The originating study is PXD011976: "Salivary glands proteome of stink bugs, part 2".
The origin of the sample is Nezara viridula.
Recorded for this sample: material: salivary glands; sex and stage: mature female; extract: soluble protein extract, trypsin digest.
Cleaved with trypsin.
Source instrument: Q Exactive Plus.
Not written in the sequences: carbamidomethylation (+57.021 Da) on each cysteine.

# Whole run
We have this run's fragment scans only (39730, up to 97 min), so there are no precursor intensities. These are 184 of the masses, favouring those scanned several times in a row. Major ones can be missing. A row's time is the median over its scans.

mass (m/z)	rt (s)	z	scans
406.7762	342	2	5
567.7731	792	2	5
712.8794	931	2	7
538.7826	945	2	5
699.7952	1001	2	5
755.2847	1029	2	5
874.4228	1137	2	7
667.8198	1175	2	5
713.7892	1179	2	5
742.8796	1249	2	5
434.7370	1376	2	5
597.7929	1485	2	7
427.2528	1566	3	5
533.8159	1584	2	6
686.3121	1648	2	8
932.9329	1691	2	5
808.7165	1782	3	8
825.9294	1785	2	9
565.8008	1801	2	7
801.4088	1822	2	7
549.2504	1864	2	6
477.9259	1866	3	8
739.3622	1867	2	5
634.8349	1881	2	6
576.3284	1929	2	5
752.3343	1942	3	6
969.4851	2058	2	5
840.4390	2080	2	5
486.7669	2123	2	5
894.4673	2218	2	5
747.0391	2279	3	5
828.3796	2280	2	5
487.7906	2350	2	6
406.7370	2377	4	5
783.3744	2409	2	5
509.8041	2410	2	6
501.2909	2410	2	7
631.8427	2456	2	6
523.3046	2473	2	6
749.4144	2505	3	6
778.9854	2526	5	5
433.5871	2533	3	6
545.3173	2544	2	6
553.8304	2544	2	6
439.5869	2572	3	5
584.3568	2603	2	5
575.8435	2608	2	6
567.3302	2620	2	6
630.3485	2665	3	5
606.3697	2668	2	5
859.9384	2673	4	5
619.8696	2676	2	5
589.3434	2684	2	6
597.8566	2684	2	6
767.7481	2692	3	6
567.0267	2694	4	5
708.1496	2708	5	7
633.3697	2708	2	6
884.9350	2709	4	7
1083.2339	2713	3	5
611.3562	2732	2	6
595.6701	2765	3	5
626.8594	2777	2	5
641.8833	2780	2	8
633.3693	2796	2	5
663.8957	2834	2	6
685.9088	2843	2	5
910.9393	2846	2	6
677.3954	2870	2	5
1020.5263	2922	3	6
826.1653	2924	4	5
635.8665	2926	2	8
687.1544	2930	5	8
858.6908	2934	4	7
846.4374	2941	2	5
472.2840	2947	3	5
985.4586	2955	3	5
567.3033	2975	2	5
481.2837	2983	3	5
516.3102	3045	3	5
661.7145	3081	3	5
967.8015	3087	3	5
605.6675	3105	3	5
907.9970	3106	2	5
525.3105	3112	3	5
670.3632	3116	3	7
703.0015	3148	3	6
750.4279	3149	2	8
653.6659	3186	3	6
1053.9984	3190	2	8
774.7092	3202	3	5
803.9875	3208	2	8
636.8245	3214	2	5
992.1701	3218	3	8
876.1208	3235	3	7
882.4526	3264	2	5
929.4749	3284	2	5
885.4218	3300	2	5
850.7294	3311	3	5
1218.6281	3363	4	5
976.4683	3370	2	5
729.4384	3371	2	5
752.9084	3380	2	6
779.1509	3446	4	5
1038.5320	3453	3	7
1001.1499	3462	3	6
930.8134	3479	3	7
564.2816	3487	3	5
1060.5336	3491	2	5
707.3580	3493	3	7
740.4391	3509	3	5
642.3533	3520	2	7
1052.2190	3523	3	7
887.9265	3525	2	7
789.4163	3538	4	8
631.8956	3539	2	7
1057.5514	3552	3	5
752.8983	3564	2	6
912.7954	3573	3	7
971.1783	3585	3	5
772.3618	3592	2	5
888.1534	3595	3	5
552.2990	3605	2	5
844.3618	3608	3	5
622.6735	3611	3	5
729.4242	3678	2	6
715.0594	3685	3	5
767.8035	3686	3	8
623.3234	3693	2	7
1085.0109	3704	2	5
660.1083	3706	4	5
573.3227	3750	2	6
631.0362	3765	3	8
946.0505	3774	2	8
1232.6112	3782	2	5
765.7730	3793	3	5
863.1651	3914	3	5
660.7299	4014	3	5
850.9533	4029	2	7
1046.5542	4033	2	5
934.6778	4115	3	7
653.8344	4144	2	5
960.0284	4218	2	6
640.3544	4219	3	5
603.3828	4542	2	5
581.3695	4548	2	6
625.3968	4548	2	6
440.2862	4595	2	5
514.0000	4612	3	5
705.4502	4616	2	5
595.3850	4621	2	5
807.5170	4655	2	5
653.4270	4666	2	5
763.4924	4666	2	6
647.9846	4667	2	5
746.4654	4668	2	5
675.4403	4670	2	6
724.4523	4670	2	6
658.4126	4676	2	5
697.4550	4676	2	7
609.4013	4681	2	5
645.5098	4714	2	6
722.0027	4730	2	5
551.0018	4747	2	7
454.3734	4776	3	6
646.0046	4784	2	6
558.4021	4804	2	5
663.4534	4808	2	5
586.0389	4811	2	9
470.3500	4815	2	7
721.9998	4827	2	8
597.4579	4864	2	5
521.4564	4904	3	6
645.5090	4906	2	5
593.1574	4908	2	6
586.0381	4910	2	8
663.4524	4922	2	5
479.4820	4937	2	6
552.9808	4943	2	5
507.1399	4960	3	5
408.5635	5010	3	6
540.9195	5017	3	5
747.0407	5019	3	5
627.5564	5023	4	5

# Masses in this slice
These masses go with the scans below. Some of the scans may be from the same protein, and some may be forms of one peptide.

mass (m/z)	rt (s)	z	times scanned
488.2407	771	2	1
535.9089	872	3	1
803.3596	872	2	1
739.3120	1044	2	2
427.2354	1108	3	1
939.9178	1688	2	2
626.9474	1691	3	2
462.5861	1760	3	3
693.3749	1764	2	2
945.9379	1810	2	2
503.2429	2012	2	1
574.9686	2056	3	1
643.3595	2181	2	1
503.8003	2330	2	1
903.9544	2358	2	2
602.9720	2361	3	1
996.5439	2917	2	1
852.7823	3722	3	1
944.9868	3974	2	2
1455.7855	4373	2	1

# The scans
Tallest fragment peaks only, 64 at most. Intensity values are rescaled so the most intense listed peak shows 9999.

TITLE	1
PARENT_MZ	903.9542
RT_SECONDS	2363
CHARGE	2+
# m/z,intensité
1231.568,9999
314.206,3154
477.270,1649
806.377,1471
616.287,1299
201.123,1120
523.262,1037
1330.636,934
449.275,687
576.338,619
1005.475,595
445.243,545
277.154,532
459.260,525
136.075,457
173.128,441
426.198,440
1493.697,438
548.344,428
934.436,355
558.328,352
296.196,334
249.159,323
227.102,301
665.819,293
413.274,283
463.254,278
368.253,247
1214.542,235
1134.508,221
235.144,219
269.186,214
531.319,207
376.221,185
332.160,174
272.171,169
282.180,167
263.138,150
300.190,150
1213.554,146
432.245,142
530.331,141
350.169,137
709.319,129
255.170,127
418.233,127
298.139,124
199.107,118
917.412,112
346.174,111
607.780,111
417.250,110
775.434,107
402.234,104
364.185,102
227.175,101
Peaks accounted for:
1231.568 y11
314.206 b3
477.270 b4
806.377 y7
616.287 y11^2+
201.123 b2
523.262 y4
1330.636 y12
449.275 a4
576.338 b5
1005.475 y9
277.154 internal LY
459.260 b4-H2O
136.075 Imm-Y
173.128 a2
426.198 internal PEAQ
1493.697 y13
548.344 a5
934.436 y8
558.328 b5-H2O
296.196 b3-H2O
249.159 internal LY-CO
227.102 internal PE
665.819 y12^2+
1214.542 y11-NH3
1134.508 y10
235.144 internal YV-CO
376.221 internal LYV
263.138 internal YV
1213.554 y11-H2O
709.319 y6
298.139 internal PEA
199.107 internal PE-CO
917.412 y8-NH3
607.780 y11-NH3^2+
227.175 internal LL
Plausible peptides:
#1 SLLYVPEAQPADSFNR [secure, 99%]

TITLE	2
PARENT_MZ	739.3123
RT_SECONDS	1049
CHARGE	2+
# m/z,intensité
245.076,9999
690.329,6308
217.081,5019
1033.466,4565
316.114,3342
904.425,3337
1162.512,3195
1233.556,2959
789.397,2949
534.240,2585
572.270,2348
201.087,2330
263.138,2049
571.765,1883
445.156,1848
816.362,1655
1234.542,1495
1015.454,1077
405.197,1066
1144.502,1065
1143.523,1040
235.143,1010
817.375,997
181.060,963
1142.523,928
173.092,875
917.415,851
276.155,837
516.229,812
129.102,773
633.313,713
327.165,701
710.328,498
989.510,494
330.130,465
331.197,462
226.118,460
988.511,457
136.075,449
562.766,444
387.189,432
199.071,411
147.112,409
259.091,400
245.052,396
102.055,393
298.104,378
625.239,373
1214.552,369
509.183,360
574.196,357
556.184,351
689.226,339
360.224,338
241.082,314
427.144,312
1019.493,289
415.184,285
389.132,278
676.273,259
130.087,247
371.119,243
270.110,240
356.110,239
Peaks accounted for:
245.076 b2
690.329 y6
217.081 a2
1033.466 y9
316.114 b3
904.425 y8
1162.512 y10
1233.556 y11
789.397 y7
534.240 y4
201.087 internal EA
445.156 b4
1015.454 y9-H2O
405.197 y3
1144.502 y10-H2O
173.092 internal EA-CO
276.155 y2
516.229 y4-H2O
129.102 y1-H2O
633.313 y5
330.130 internal EAE
387.189 y3-H2O
147.112 y1
259.091 internal EE
102.055 Imm-E
298.104 b3-H2O
574.196 b5
556.184 b5-H2O
689.226 b6
241.082 internal EE-H2O
427.144 b4-H2O
415.184 internal GVEE
130.087 y1-NH3
Plausible peptides:
#1 DEAEEDVGVEEEK [secure, 99%]

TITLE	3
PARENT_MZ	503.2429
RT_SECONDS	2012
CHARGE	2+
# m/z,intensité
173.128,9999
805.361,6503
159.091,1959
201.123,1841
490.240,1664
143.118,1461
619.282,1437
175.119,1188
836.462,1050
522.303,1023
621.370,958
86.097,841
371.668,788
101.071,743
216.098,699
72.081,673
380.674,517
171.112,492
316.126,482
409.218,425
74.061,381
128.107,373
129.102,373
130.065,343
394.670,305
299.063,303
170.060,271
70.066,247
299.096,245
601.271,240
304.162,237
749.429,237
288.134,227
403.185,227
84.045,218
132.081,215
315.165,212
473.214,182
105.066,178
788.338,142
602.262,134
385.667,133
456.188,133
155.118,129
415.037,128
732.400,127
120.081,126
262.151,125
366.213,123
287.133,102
Peaks accounted for:
173.128 a2
805.361 y5
159.091 Imm-W
201.123 b2
490.240 y3
619.282 y4
175.119 y1
72.081 Imm-V
74.061 a1
394.670 y5-NH3^2+
601.271 y4-H2O
304.162 y2
403.185 y5^2+
84.045 Imm-E-H2O
473.214 y3-NH3
788.338 y5-NH3
602.262 y4-NH3
287.133 y2-NH3
Plausible peptides:
#1 TVWEWER [secure, 99%]
Apparently also in the isolation window: GISQVIFSR (2+, m/z 503.79): b2 171.112, y2 262.151, y3 409.218, y4 522.303, y5 621.370, y6 749.429, y7 836.462

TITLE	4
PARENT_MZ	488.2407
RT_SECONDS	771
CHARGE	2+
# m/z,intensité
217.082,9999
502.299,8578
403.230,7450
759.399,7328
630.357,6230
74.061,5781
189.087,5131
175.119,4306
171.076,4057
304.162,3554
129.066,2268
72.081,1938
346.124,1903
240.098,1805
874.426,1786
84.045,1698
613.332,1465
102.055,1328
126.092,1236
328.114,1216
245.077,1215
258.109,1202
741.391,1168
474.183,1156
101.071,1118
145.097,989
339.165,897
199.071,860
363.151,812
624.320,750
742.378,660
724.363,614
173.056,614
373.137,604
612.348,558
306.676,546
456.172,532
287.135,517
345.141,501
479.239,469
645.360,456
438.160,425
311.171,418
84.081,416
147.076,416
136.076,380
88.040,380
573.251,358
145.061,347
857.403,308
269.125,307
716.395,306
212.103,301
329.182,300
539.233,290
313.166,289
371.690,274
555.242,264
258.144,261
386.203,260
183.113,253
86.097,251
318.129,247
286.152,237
Peaks accounted for:
217.082 b2
502.299 y4
403.230 y3
759.399 y6
630.357 y5
74.061 a1
189.087 a2
175.119 y1
304.162 y2
72.081 Imm-V
346.124 b3
240.098 internal EQ-H2O
874.426 y7
84.045 Imm-E-H2O
613.332 y5-NH3
102.055 Imm-E
328.114 b3-H2O
245.077 internal DE
258.109 internal EQ
741.391 y6-H2O
474.183 b4
101.071 Imm-Q
199.071 b2-H2O
742.378 y6-NH3
373.137 internal DEQ
612.348 y5-H2O
306.676 y5-H2O^2+
456.172 b4-H2O
287.135 y2-NH3
479.239 precursor-H2O^2+
88.040 Imm-D
573.251 b5
857.403 y7-NH3
371.690 y6-NH3^2+
555.242 b5-H2O
386.203 y3-NH3
318.129 a3
286.152 y2-H2O
Plausible peptides:
#1 TDEQVVER [secure, 99%]

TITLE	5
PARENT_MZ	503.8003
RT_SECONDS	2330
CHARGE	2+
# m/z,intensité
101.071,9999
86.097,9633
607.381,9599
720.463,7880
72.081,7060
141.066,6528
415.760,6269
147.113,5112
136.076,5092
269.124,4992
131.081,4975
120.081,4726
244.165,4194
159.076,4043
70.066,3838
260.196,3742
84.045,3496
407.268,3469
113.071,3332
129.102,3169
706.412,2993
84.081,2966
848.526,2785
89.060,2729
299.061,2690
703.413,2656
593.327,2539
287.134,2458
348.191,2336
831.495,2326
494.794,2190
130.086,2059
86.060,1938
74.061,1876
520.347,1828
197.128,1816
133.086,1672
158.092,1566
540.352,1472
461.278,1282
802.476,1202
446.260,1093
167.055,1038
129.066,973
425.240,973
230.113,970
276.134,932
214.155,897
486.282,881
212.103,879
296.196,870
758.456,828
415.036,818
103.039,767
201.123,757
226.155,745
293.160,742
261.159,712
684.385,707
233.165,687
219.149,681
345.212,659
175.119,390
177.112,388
Peaks accounted for:
101.071 Imm-Q
86.097 Imm-L/I
607.381 y5
720.463 y6
141.066 b2-H2O
415.760 y7-H2O^2+
147.113 y1
269.124 b3-H2O
131.081 a2
120.081 Imm-F
159.076 b2
260.196 y2
84.045 Imm-Q-NH3
407.268 y3
129.102 y1-H2O
84.081 Imm-K-NH3
848.526 y7
287.134 b3
348.191 internal SLF
831.495 y7-NH3
494.794 precursor-H2O^2+
130.086 y1-NH3
74.061 Imm-T
520.347 y4
461.278 internal ISLF
230.113 internal TQ
212.103 internal TQ-H2O
201.123 internal IS
261.159 internal LF
233.165 internal LF-CO
Plausible peptides:
#1 GTQISLFLK [secure, 99%]
Apparently also in the isolation window: KLIGQYVLFTTPK (3+, m/z 503.30): y2 244.165, y3 345.212, y4 446.260, b5 540.352, y5 593.327, b6 703.413, y6 706.412, b7 802.476

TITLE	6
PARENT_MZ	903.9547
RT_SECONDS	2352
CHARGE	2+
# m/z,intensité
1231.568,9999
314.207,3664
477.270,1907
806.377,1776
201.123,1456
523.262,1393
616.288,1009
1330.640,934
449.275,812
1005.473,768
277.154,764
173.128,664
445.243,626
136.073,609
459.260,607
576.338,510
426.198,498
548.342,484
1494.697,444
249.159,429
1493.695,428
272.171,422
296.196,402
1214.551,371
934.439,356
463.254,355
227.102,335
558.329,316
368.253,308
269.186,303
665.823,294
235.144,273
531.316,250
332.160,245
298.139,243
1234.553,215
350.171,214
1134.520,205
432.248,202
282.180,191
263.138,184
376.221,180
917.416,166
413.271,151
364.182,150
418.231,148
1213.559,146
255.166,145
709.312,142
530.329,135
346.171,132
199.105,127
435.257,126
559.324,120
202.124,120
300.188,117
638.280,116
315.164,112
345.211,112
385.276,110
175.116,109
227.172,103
The same precursor as scan 1 and at about the same time. Shared peaks include scan 1's y8, y9, y10, y11, y11^2+, y12, y12^2+ and y13.
Peaks accounted for:
1231.568 y11
314.207 b3
477.270 b4
806.377 y7
201.123 b2
523.262 y4
616.288 y11^2+
1330.640 y12
449.275 a4
1005.473 y9
277.154 internal LY
173.128 a2
136.073 Imm-Y
459.260 b4-H2O
576.338 b5
426.198 internal PEAQ
548.342 a5
1494.697 y13 isotope
249.159 internal LY-CO
1493.695 y13
296.196 b3-H2O
1214.551 y11-NH3
934.439 y8
227.102 internal PE
558.329 b5-H2O
665.823 y12^2+
235.144 internal YV-CO
298.139 internal PEA
1134.520 y10
263.138 internal YV
376.221 internal LYV
917.416 y8-NH3
1213.559 y11-H2O
175.116 y1
Plausible peptides:
#1 SLLYVPEAQPADSFNR [secure, 99%]

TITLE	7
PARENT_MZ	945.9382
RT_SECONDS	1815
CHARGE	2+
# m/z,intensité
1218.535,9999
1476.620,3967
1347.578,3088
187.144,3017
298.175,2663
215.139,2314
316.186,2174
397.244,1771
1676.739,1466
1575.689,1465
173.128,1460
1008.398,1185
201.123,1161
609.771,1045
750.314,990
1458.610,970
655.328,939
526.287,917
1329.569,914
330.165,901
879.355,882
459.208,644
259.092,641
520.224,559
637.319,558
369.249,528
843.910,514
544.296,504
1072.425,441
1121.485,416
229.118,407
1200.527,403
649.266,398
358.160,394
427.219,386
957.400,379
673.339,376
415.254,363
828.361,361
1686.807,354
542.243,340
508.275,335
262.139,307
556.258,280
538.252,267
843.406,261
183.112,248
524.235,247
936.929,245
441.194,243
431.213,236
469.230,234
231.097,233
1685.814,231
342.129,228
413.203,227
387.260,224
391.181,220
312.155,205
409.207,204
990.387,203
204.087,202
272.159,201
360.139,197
Peaks accounted for:
1218.535 y10
1476.620 y12
1347.578 y11
187.144 a2
298.175 b3-H2O
215.139 b2
316.186 b3
397.244 b4-H2O
1676.739 y14
1575.689 y13
173.128 internal TV-CO
1008.398 y8
201.123 internal TV
609.771 y10^2+
750.314 y6
1458.610 y12-H2O
655.328 b6-H2O
526.287 b5-H2O
1329.569 y11-H2O
330.165 internal TVE
879.355 y7
459.208 internal TVEE
259.092 internal EE
520.224 y4
544.296 b5
1121.485 y9
229.118 internal VE
1200.527 y10-H2O
649.266 y5
358.160 internal VEE
673.339 b6
415.254 b4
262.139 y2
183.112 internal TV-H2O
936.929 precursor-H2O^2+
469.230 internal EEPI
231.097 internal ET
342.129 internal EET-H2O
387.260 a4
391.181 y3
312.155 internal TVE-H2O
990.387 y8-H2O
360.139 internal EET
Plausible peptides:
#1 TLTVEEPIEETEEEDK [secure, 99%]

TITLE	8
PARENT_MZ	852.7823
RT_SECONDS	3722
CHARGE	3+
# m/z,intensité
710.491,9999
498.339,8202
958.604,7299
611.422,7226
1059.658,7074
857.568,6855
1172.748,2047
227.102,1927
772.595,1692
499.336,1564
Peaks accounted for:
710.491 y6
498.339 y4
958.604 y8
611.422 y5
1059.658 y9
857.568 y7
1172.748 y10
227.102 internal PE
Plausible peptides:
#1 TSTVYNTNNPEYLTTFVIPILR [probable, 90%]

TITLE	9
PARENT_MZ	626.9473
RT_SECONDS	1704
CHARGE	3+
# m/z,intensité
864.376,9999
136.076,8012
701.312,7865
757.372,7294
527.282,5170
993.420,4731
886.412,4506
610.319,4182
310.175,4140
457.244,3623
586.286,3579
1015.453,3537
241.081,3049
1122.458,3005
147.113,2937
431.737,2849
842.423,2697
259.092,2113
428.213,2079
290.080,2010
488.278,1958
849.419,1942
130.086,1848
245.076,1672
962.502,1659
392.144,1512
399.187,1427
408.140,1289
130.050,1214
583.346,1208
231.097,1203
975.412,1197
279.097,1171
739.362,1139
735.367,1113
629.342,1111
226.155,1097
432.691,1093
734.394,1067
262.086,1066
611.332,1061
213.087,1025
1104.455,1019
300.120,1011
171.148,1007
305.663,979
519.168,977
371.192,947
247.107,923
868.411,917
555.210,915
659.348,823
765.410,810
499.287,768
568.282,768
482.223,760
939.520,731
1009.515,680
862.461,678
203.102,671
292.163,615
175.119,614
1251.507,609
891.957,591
Peaks accounted for:
864.376 y6
136.076 Imm-Y
701.312 y5
757.372 b7
527.282 b5
993.420 y7
886.412 b8
610.319 b6-H2O
310.175 y2
457.244 y3
586.286 y4
1015.453 b9
241.081 internal EE-H2O
1122.458 y8
147.113 y1
259.092 internal EE
428.213 b4
130.086 y1-NH3
245.076 internal DE
392.144 internal DEF
399.187 internal PSDV
408.140 internal EYD
231.097 internal TE
975.412 y7-H2O
279.097 internal YD
739.362 b7-H2O
226.155 b2
432.691 y6^2+
213.087 internal TE-H2O
1104.455 y8-H2O
300.120 internal PSD
305.663 b6-H2O^2+
868.411 b8-H2O
555.210 internal YDEF
499.287 a5
203.102 internal TE-CO
292.163 y2-H2O
1251.507 y9
Plausible peptides:
#1 KPSDVTEEEYDEFYK [secure, 99%]

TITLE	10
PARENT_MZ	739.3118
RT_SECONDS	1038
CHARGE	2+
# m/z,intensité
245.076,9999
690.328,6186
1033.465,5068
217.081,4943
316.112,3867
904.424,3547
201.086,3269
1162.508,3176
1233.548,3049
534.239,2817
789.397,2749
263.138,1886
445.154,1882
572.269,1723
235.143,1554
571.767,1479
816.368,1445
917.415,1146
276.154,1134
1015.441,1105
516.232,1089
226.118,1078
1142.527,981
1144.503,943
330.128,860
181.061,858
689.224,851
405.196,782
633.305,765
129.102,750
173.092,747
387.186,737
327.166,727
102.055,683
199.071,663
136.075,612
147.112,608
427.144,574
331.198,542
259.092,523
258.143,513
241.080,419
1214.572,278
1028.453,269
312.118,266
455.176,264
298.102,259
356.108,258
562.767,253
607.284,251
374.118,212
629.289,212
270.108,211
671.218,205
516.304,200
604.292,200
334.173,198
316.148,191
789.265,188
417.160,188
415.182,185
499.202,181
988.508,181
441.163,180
Same precursor as scan 2 and at about the same time. Shared peaks include that scan's y4, y5, y6, y7, y8, y9, y10 and y11.
Peaks accounted for:
245.076 b2
690.328 y6
1033.465 y9
217.081 a2
316.112 b3
904.424 y8
201.086 internal EA
1162.508 y10
1233.548 y11
534.239 y4
789.397 y7
445.154 b4
276.154 y2
516.232 y4-H2O
1144.503 y10-H2O
330.128 internal EAE
689.224 b6
405.196 y3
633.305 y5
129.102 y1-H2O
173.092 internal EA-CO
387.186 y3-H2O
102.055 Imm-E
147.112 y1
427.144 b4-H2O
259.092 internal EE
258.143 y2-H2O
241.080 internal EE-H2O
312.118 internal EAE-H2O
298.102 b3-H2O
356.108 internal EED-H2O
374.118 internal EED
671.218 b6-H2O
417.160 a4
415.182 internal GVEE
Plausible peptides:
#1 DEAEEDVGVEEEK [secure, 99%]

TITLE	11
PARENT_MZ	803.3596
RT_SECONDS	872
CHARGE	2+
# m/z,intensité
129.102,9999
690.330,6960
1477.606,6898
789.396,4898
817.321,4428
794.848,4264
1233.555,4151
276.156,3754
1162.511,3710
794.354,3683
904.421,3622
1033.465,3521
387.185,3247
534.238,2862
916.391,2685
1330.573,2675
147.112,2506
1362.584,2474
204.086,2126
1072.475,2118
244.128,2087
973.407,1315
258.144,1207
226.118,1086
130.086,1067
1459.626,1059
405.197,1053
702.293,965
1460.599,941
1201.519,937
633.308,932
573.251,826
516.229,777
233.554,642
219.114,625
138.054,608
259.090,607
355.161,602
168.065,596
Compared with scan 2, this peptide measures about 128.09 Da heavier. The peaks in common include scan 2's y4, y5, y6, y7, y8, y9, y10 and y11. Moved by the same mass: that scan's b4 to 573.251 (b5 here), b5 to 702.293 (b6 here), b6 to 817.321 (b7 here).
Peaks accounted for:
129.102 y1-H2O
690.330 y6
1477.606 y13
789.396 y7
817.321 b7
794.848 precursor-NH3^2+
1233.555 y11
276.156 y2
1162.511 y10
794.354 precursor-H2O^2+
904.421 y8
1033.465 y9
387.185 y3-H2O
534.238 y4
916.391 b8
1330.573 b12
147.112 y1
1362.584 y12
1072.475 b10
244.128 b2
973.407 b9
258.144 y2-H2O
226.118 b2-H2O
130.086 y1-NH3
405.197 y3
702.293 b6
1460.599 y13-NH3
1201.519 b11
633.308 y5
573.251 b5
516.229 y4-H2O
259.090 internal EE
355.161 b3-H2O
Plausible peptides:
#1 KDEAEEDVGVEEEK [secure, 99%]

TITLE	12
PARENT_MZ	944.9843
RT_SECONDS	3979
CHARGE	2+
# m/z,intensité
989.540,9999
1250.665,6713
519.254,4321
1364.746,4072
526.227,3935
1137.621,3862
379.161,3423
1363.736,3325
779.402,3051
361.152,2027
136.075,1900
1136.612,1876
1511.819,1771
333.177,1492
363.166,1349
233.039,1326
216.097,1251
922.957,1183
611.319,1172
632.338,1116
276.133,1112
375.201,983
Peaks accounted for:
989.540 y8
1250.665 y10
519.254 y4
1364.746 y11 isotope
526.227 b4
379.161 b3
1363.736 y11
779.402 y6
361.152 b3-H2O
136.075 Imm-Y
1136.612 y9
333.177 y3
363.166 internal SQF
216.097 internal SQ
632.338 y5
276.133 internal QF
375.201 internal FIN
Plausible peptides:
#1 YSQFINFPIFLWADK [secure, 99%]

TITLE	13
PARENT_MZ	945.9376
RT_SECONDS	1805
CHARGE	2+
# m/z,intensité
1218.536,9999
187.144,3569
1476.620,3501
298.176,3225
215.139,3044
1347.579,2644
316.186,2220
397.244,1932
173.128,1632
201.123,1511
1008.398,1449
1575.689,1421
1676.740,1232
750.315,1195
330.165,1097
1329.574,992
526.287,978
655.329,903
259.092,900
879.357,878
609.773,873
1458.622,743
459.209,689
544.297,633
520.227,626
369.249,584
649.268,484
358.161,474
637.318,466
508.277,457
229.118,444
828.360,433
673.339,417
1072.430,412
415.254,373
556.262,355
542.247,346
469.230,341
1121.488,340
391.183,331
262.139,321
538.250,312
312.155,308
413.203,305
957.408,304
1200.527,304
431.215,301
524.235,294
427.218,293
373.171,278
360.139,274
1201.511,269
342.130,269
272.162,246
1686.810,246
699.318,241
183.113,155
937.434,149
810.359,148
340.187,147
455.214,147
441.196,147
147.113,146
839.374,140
The same precursor as scan 7 and at about the same time. Recurring here: that scan's y8, y9, y10, y10^2+, y11, y12, y13 and y14.
Peaks accounted for:
1218.536 y10
187.144 a2
1476.620 y12
298.176 b3-H2O
215.139 b2
1347.579 y11
316.186 b3
397.244 b4-H2O
173.128 internal TV-CO
201.123 internal TV
1008.398 y8
1575.689 y13
1676.740 y14
750.315 y6
330.165 internal TVE
1329.574 y11-H2O
526.287 b5-H2O
655.329 b6-H2O
259.092 internal EE
879.357 y7
609.773 y10^2+
1458.622 y12-H2O
459.209 internal TVEE
544.297 b5
520.227 y4
649.268 y5
358.161 internal VEE
229.118 internal VE
673.339 b6
415.254 b4
469.230 internal EEPI
1121.488 y9
391.183 y3
262.139 y2
312.155 internal TVE-H2O
1200.527 y10-H2O
373.171 y3-H2O
360.139 internal EET
1201.511 y10-NH3
342.130 internal EET-H2O
699.318 internal PIEETE
183.113 internal TV-H2O
340.187 internal EPI
455.214 internal VEEP
147.113 y1
Plausible peptides:
#1 TLTVEEPIEETEEEDK [secure, 99%]

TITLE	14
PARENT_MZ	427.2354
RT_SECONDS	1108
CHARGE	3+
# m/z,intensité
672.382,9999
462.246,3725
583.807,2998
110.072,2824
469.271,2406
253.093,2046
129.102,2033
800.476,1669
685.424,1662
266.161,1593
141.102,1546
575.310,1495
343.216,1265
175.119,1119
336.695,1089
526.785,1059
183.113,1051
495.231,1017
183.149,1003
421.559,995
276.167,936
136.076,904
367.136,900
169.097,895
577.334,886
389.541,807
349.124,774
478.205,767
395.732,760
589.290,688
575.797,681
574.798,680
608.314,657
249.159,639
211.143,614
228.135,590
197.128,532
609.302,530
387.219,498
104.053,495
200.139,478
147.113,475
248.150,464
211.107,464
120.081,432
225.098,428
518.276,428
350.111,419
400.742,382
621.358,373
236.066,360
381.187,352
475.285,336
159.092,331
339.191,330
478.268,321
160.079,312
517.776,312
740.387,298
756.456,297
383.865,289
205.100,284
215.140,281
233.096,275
Peaks accounted for:
672.382 y5
462.246 y3
583.807 y9^2+
110.072 Imm-H
469.271 y7^2+
253.093 internal DH
800.476 y6
266.161 internal HK
175.119 y1
336.695 y5^2+
526.785 y8^2+
495.231 internal NDHK
183.149 internal PI-CO
421.559 precursor-NH3^3+
276.167 y2
367.136 internal NDH
389.541 y9^3+
574.798 y9-H2O^2+
608.314 b5
211.143 internal PI
228.135 b2
200.139 a2
211.107 b2-NH3
225.098 internal DH-CO
518.276 y8-NH3^2+
400.742 y6^2+
381.187 internal DHK
159.092 Imm-W
517.776 y8-H2O^2+
Plausible peptides:
#1 LNDHKPIWTR [secure, 99%]

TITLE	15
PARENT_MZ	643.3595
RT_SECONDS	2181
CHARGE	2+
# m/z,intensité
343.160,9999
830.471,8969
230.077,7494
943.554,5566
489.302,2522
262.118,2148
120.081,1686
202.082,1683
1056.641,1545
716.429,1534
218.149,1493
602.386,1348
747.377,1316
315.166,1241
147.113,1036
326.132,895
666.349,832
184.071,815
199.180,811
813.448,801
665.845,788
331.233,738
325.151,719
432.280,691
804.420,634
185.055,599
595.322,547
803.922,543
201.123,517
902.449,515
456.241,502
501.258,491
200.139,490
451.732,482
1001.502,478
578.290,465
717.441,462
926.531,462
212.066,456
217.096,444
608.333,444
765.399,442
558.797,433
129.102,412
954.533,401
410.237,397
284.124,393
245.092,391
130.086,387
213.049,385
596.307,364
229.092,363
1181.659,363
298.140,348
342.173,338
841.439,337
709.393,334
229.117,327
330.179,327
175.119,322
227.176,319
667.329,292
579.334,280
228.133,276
Peaks accounted for:
343.160 b3
830.471 y8
230.077 b2
943.554 y9
489.302 y5
202.082 a2
1056.641 y10
716.429 y7
218.149 y2
602.386 y6
315.166 a3
147.113 y1
326.132 b3-NH3
199.180 internal LI-CO
813.448 y8-NH3
331.233 y3
325.151 b3-H2O
432.280 y4
201.123 y2-NH3
456.241 b4
200.139 y2-H2O
926.531 y9-NH3
212.066 b2-H2O
129.102 y1-H2O
130.086 y1-NH3
213.049 b2-NH3
229.092 internal NN
342.173 internal INN
229.117 internal DL
227.176 internal LI
228.133 internal IN
Plausible peptides:
#1 NDLINNLGTIAK [secure, 99%]

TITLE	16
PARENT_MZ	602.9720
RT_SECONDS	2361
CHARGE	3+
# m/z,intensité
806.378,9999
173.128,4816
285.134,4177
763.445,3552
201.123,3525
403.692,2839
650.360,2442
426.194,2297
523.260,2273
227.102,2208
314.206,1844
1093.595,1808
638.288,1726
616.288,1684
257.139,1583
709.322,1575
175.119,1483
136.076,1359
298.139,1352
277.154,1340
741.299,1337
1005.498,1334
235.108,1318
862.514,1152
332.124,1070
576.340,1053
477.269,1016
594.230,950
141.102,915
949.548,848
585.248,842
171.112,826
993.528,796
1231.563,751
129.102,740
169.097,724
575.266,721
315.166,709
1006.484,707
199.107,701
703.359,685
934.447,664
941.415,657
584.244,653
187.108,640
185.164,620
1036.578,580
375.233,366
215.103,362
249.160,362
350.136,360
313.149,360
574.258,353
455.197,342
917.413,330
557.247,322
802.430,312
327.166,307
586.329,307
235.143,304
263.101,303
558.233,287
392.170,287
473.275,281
The same neutral mass as scan 1, in a different charge state and at about the same time. Recurring here: scan 1's b3, b4, b5, y4, y6, y7, y11 and y11^2+.
Peaks accounted for:
806.378 y7
173.128 a2
201.123 b2
403.692 y7^2+
426.194 internal PEAQ
523.260 y4
227.102 internal PE
314.206 b3
638.288 y5
616.288 y11^2+
709.322 y6
175.119 y1
136.076 Imm-Y
298.139 internal PEA
277.154 internal LY
235.108 internal SF
332.124 internal DSF-H2O
576.340 b5
477.269 b4
141.102 internal PA-CO
1231.563 y11
169.097 internal PA
199.107 internal PE-CO
249.160 internal LY-CO
350.136 internal DSF
917.413 y8-NH3
802.430 b7
473.275 internal LYVP
Plausible peptides:
#1 SLLYVPEAQPADSFNR [secure, 99%]
Apparently also in the isolation window: IGSSVITQVFR (2+, m/z 603.85): b2 171.112, y5 650.360, y6 763.445, y7 862.514, y8 949.548, y9 1036.578, y10 1093.595

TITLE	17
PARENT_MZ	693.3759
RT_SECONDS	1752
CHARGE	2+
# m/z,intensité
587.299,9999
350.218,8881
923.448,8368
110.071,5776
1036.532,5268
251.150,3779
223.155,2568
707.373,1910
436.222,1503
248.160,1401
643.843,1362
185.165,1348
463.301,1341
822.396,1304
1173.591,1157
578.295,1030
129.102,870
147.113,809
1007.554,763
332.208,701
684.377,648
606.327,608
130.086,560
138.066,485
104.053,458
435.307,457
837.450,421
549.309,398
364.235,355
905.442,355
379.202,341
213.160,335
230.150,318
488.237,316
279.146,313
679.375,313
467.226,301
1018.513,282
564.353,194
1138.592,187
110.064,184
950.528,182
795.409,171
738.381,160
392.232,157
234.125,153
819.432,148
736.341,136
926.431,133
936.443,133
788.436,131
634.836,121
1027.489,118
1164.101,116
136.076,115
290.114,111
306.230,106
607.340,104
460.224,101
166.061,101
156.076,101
Peaks accounted for:
587.299 y11^2+
350.218 b3
923.448 y9
110.071 Imm-H
1036.532 y10
251.150 internal LH
223.155 internal LH-CO
707.373 y7
436.222 y4
248.160 y2
643.843 y12^2+
185.165 a2
463.301 b4
822.396 y8
1173.591 y11
578.295 y11-H2O^2+
129.102 y1-H2O
147.113 y1
1007.554 b10
332.208 b3-H2O
684.377 precursor-H2O^2+
606.327 y6
130.086 y1-NH3
104.053 Imm-M
435.307 a4
837.450 b8
549.309 y5
364.235 internal LHI
905.442 y9-H2O
379.202 y3
213.160 b2
230.150 y2-H2O
679.375 b6
467.226 internal HITD
1018.513 y10-H2O
564.353 b5
1138.592 b11
950.528 b9
819.432 b8-H2O
634.836 y12-H2O^2+
290.114 internal GMT
Plausible peptides:
#1 VLHITDTGIGMTK [secure, 99%]

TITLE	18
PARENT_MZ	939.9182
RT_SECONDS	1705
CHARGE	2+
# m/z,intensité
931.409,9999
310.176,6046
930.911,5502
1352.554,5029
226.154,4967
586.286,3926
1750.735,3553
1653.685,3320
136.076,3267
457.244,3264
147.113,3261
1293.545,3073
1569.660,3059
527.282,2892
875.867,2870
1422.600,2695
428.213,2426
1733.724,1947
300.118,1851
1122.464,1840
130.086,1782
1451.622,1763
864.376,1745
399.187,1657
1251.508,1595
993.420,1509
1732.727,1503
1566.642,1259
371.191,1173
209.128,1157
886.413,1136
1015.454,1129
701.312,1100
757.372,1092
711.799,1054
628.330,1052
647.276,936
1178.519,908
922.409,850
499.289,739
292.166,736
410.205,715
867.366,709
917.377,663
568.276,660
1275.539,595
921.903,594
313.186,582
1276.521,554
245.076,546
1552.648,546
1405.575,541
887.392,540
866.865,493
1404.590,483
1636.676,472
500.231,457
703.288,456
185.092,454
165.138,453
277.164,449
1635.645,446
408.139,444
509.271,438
The same neutral mass as scan 9, in a different charge state and at about the same time. The peaks in common include scan 9's y2, y3, y4, y5, y6, y7, y8 and y9.
Peaks accounted for:
931.409 precursor-NH3^2+
310.176 y2
930.911 precursor-H2O^2+
1352.554 y10
226.154 b2
586.286 y4
1750.735 y14
1653.685 y13
136.076 Imm-Y
457.244 y3
147.113 y1
1293.545 b11
1569.660 b13
527.282 b5
875.867 y14^2+
1422.600 b12
428.213 b4
1733.724 b14 isotope
300.118 internal PSD
1122.464 y8
130.086 y1-NH3
1451.622 y11
864.376 y6
399.187 internal PSDV
1251.508 y9
993.420 y7
1732.727 b14
1566.642 y12
209.128 b2-NH3
886.413 b8
1015.454 b9
701.312 y5
757.372 b7
711.799 b12^2+
628.330 b6
647.276 b11^2+
1178.519 b10
499.289 a5
292.166 y2-H2O
410.205 b4-H2O
867.366 b14^2+ isotope
568.276 y4-H2O
1275.539 b11-H2O
313.186 b3
1276.521 b11-NH3
245.076 internal DE
1405.575 b12-NH3
866.865 b14^2+
1404.590 b12-H2O
500.231 internal PSDVT
703.288 b12-NH3^2+
185.092 internal PS
408.139 internal EYD
509.271 b5-H2O
Plausible peptides:
#1 KPSDVTEEEYDEFYK [secure, 99%]

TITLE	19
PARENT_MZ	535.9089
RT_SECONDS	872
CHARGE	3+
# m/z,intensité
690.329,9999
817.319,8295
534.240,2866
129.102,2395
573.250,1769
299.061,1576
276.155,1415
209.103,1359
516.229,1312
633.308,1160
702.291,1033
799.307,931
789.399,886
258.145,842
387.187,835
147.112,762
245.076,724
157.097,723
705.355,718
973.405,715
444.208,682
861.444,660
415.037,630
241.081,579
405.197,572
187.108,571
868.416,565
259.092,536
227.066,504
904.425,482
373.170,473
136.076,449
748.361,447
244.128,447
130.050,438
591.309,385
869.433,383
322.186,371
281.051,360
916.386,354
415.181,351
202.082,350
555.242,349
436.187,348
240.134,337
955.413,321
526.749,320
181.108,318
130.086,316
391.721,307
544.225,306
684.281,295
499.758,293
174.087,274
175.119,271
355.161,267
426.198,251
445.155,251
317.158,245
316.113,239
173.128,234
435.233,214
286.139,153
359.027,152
The same neutral mass as scan 11, in a different charge state and at about the same time. The peaks in common include that scan's y1, y2, y3, y4, y5, y6, y7 and y8.
Peaks accounted for:
690.329 y6
817.319 b7
534.240 y4
129.102 y1-H2O
573.250 b5
276.155 y2
516.229 y4-H2O
633.308 y5
702.291 b6
799.307 b7-H2O
789.399 y7
258.145 y2-H2O
387.187 y3-H2O
147.112 y1
245.076 internal DE
157.097 internal VG
973.405 b9
444.208 b4
241.081 internal EE-H2O
405.197 y3
259.092 internal EE
227.066 internal DE-H2O
904.425 y8
373.170 b3
244.128 b2
916.386 b8
415.181 internal GVEE
555.242 b5-H2O
130.086 y1-NH3
684.281 b6-H2O
355.161 b3-H2O
426.198 b4-H2O
445.155 internal DEAE
317.158 y5^2+
316.113 internal DEA
286.139 internal GVE
Plausible peptides:
#1 KDEAEEDVGVEEEK [secure, 99%]
Apparently also in the isolation window: AHIAQLCEK (2+, m/z 535.28): b2 209.103, b3 322.186, y3 436.187, y6 748.361, y7 861.444

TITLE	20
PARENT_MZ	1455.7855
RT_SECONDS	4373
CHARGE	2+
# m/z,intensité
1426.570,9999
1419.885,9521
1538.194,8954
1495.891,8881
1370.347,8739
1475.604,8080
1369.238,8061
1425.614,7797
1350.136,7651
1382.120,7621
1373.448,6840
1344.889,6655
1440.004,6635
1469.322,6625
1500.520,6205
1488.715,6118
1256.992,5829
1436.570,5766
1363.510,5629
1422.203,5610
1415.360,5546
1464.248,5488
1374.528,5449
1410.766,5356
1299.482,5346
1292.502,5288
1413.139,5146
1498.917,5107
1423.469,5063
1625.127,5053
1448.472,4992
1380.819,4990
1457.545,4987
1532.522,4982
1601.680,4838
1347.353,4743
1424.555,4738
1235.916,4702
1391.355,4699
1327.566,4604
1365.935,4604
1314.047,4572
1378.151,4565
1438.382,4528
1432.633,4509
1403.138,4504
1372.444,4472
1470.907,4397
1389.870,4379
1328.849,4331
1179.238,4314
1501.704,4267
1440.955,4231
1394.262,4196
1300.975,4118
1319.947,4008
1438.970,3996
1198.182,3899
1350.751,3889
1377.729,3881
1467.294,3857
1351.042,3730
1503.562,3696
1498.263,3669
Peaks accounted for: nothing assigned
Plausible peptides: unidentified

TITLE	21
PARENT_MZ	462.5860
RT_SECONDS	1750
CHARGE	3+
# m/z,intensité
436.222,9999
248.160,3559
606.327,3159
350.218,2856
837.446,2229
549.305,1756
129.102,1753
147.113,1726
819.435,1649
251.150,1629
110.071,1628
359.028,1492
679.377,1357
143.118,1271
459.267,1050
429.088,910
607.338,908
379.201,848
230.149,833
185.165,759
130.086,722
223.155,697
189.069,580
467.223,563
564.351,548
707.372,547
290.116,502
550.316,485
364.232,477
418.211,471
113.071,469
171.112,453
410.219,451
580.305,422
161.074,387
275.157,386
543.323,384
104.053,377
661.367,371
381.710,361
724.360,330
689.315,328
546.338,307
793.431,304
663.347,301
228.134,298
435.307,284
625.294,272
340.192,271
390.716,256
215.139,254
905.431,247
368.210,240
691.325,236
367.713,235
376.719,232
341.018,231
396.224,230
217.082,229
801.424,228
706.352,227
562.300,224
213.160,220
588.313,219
The same neutral mass as scan 17, at another charge and at about the same time. Recurring here: that scan's b8, y1, y2, y3, y4, y5, y6 and y7.
Peaks accounted for:
436.222 y4
248.160 y2
606.327 y6
350.218 b3
837.446 b8
549.305 y5
129.102 y1-H2O
147.113 y1
819.435 b8-H2O
251.150 internal LH
110.071 Imm-H
679.377 b6
143.118 internal GI-CO
379.201 y3
230.149 y2-H2O
185.165 a2
130.086 y1-NH3
223.155 internal LH-CO
189.069 internal GM
467.223 internal HITD
564.351 b5
707.372 y7
290.116 internal GMT
364.232 internal LHI
418.211 y4-H2O
171.112 internal GI
410.219 b8-H2O^2+
161.074 internal GM-CO
275.157 y5^2+
104.053 Imm-M
661.367 b6-H2O
381.710 b7-H2O^2+
546.338 b5-H2O
228.134 internal GIG
340.192 b6^2+
390.716 b7^2+
215.139 internal IT
905.431 y9-H2O
217.082 internal TD
213.160 b2
588.313 y6-H2O
Plausible peptides:
#1 VLHITDTGIGMTK [secure, 99%]

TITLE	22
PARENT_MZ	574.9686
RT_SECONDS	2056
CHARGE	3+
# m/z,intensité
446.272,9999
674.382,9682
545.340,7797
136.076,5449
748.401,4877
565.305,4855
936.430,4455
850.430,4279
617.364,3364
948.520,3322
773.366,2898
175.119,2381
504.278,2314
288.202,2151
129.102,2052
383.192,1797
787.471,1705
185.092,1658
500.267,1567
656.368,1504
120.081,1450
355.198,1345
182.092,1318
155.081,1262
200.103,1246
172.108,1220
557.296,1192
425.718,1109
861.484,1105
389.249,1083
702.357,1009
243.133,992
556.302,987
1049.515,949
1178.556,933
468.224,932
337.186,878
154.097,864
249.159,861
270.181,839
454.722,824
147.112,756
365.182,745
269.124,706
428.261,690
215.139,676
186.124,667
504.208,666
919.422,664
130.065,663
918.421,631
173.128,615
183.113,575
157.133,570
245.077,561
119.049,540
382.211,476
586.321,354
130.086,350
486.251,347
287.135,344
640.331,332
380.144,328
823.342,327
Peaks accounted for:
446.272 y4
674.382 y6
545.340 y5
136.076 Imm-Y
936.430 b8
773.366 b7
175.119 y1
288.202 y2
787.471 y7
656.368 y6-H2O
557.296 b5
389.249 y3
243.133 internal LE
1049.515 b9
1178.556 b10
428.261 y4-H2O
215.139 internal TL
186.124 y3-H2O^2+
919.422 b8-H2O isotope
918.421 b8-H2O
245.077 internal DE
486.251 b4
640.331 b6-H2O
380.144 internal TDY
Plausible peptides:
#1 LKDEATDYLEVGTLR [secure, 99%]

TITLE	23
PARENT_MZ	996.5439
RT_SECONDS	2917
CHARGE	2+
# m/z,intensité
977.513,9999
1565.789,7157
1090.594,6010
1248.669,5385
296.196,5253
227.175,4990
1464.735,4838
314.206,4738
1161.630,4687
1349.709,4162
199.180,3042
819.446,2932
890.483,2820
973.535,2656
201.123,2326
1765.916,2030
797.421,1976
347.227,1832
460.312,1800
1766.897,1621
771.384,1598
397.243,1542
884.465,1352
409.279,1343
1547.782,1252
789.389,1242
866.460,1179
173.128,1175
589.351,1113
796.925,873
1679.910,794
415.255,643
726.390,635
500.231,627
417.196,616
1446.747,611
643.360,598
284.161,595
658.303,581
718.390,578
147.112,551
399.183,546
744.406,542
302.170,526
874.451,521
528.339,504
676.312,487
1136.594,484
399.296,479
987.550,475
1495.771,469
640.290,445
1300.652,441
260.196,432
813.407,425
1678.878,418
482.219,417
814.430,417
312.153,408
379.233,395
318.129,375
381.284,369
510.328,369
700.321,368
Peaks accounted for:
977.513 y9
1565.789 y15
1090.594 y10
1248.669 y12
296.196 b3-H2O
227.175 b2
1464.735 y14
314.206 b3
1161.630 y11
1349.709 y13
199.180 a2
819.446 y7
890.483 y8
201.123 internal LS
1765.916 y17
347.227 y3
460.312 y4
884.465 b9-H2O
409.279 b4-H2O
1547.782 y15-H2O
173.128 internal LS-CO
589.351 y5
415.255 internal LSLT
726.390 b7-H2O
417.196 internal SLTD
1446.747 y14-H2O
643.360 b6
284.161 internal SLT-H2O
718.390 y6
147.112 y1
744.406 b7
302.170 internal SLT
874.451 y17-H2O^2+
528.339 b5
260.196 y2
1678.878 y16
318.129 internal TDT
510.328 b5-H2O
Plausible peptides:
#1 LLSLTDTSALSATEELSIK [secure, 99%]

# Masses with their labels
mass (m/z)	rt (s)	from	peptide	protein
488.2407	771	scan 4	TDEQVVER	Heat shock protein 83 (A0A9P0H114)
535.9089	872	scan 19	KDEAEEDVGVEEEK	Heat shock protein 83 (A0A9P0H114)
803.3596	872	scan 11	KDEAEEDVGVEEEK	Heat shock protein 83 (A0A9P0H114)
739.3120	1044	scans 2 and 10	DEAEEDVGVEEEK	Heat shock protein 83 (A0A9P0H114)
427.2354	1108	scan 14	LNDHKPIWTR	Heat shock protein 83 (A0A9P0H114)
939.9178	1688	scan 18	KPSDVTEEEYDEFYK	Heat shock protein 83 (A0A9P0H114)
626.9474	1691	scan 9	KPSDVTEEEYDEFYK	Heat shock protein 83 (A0A9P0H114)
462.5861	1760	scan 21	VLHITDTGIGMTK	Heat shock protein 83 (A0A9P0H114)
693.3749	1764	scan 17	VLHITDTGIGMTK	Heat shock protein 83 (A0A9P0H114)
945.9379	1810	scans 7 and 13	TLTVEEPIEETEEEDK	Heat shock protein 83 (A0A9P0H114)
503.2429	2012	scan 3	TVWEWER	Heat shock protein 83 (A0A9P0H114)
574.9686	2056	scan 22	LKDEATDYLEVGTLR	Heat shock protein 83 (A0A9P0H114)
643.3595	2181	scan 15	NDLINNLGTIAK	Heat shock protein 83 (A0A9P0H114)
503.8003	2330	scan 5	GTQISLFLK	Heat shock protein 83 (A0A9P0H114)
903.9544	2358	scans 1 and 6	SLLYVPEAQPADSFNR	Heat shock protein 83 (A0A9P0H114)
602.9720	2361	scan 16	SLLYVPEAQPADSFNR	Heat shock protein 83 (A0A9P0H114)
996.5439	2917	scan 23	LLSLTDTSALSATEELSIK	Heat shock protein 83 (A0A9P0H114)
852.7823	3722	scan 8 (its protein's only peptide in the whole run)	TSTVYNTNNPEYLTTFVIPILR	C2 domain-containing protein (A0A9P0GYQ9) (rests on one peptide)
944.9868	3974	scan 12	YSQFINFPIFLWADK	Heat shock protein 83 (A0A9P0H114)
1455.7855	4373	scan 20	unknown	-

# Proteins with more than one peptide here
- Scans 1, 2, 3, 4, 5, 6, 7, 9, 10, 11, 12, 13, 14, 15, 16, 17, 18, 19, 21, 22 and 23: 14 peptides of Heat shock protein 83 (NEZAVI_LOCUS5334, A0A9P0H114). These scans cover residues 37-44, 110-128, 137-161, 237-258, 264-294, 297-310, 322-353 and 378-393 of its 778 residues.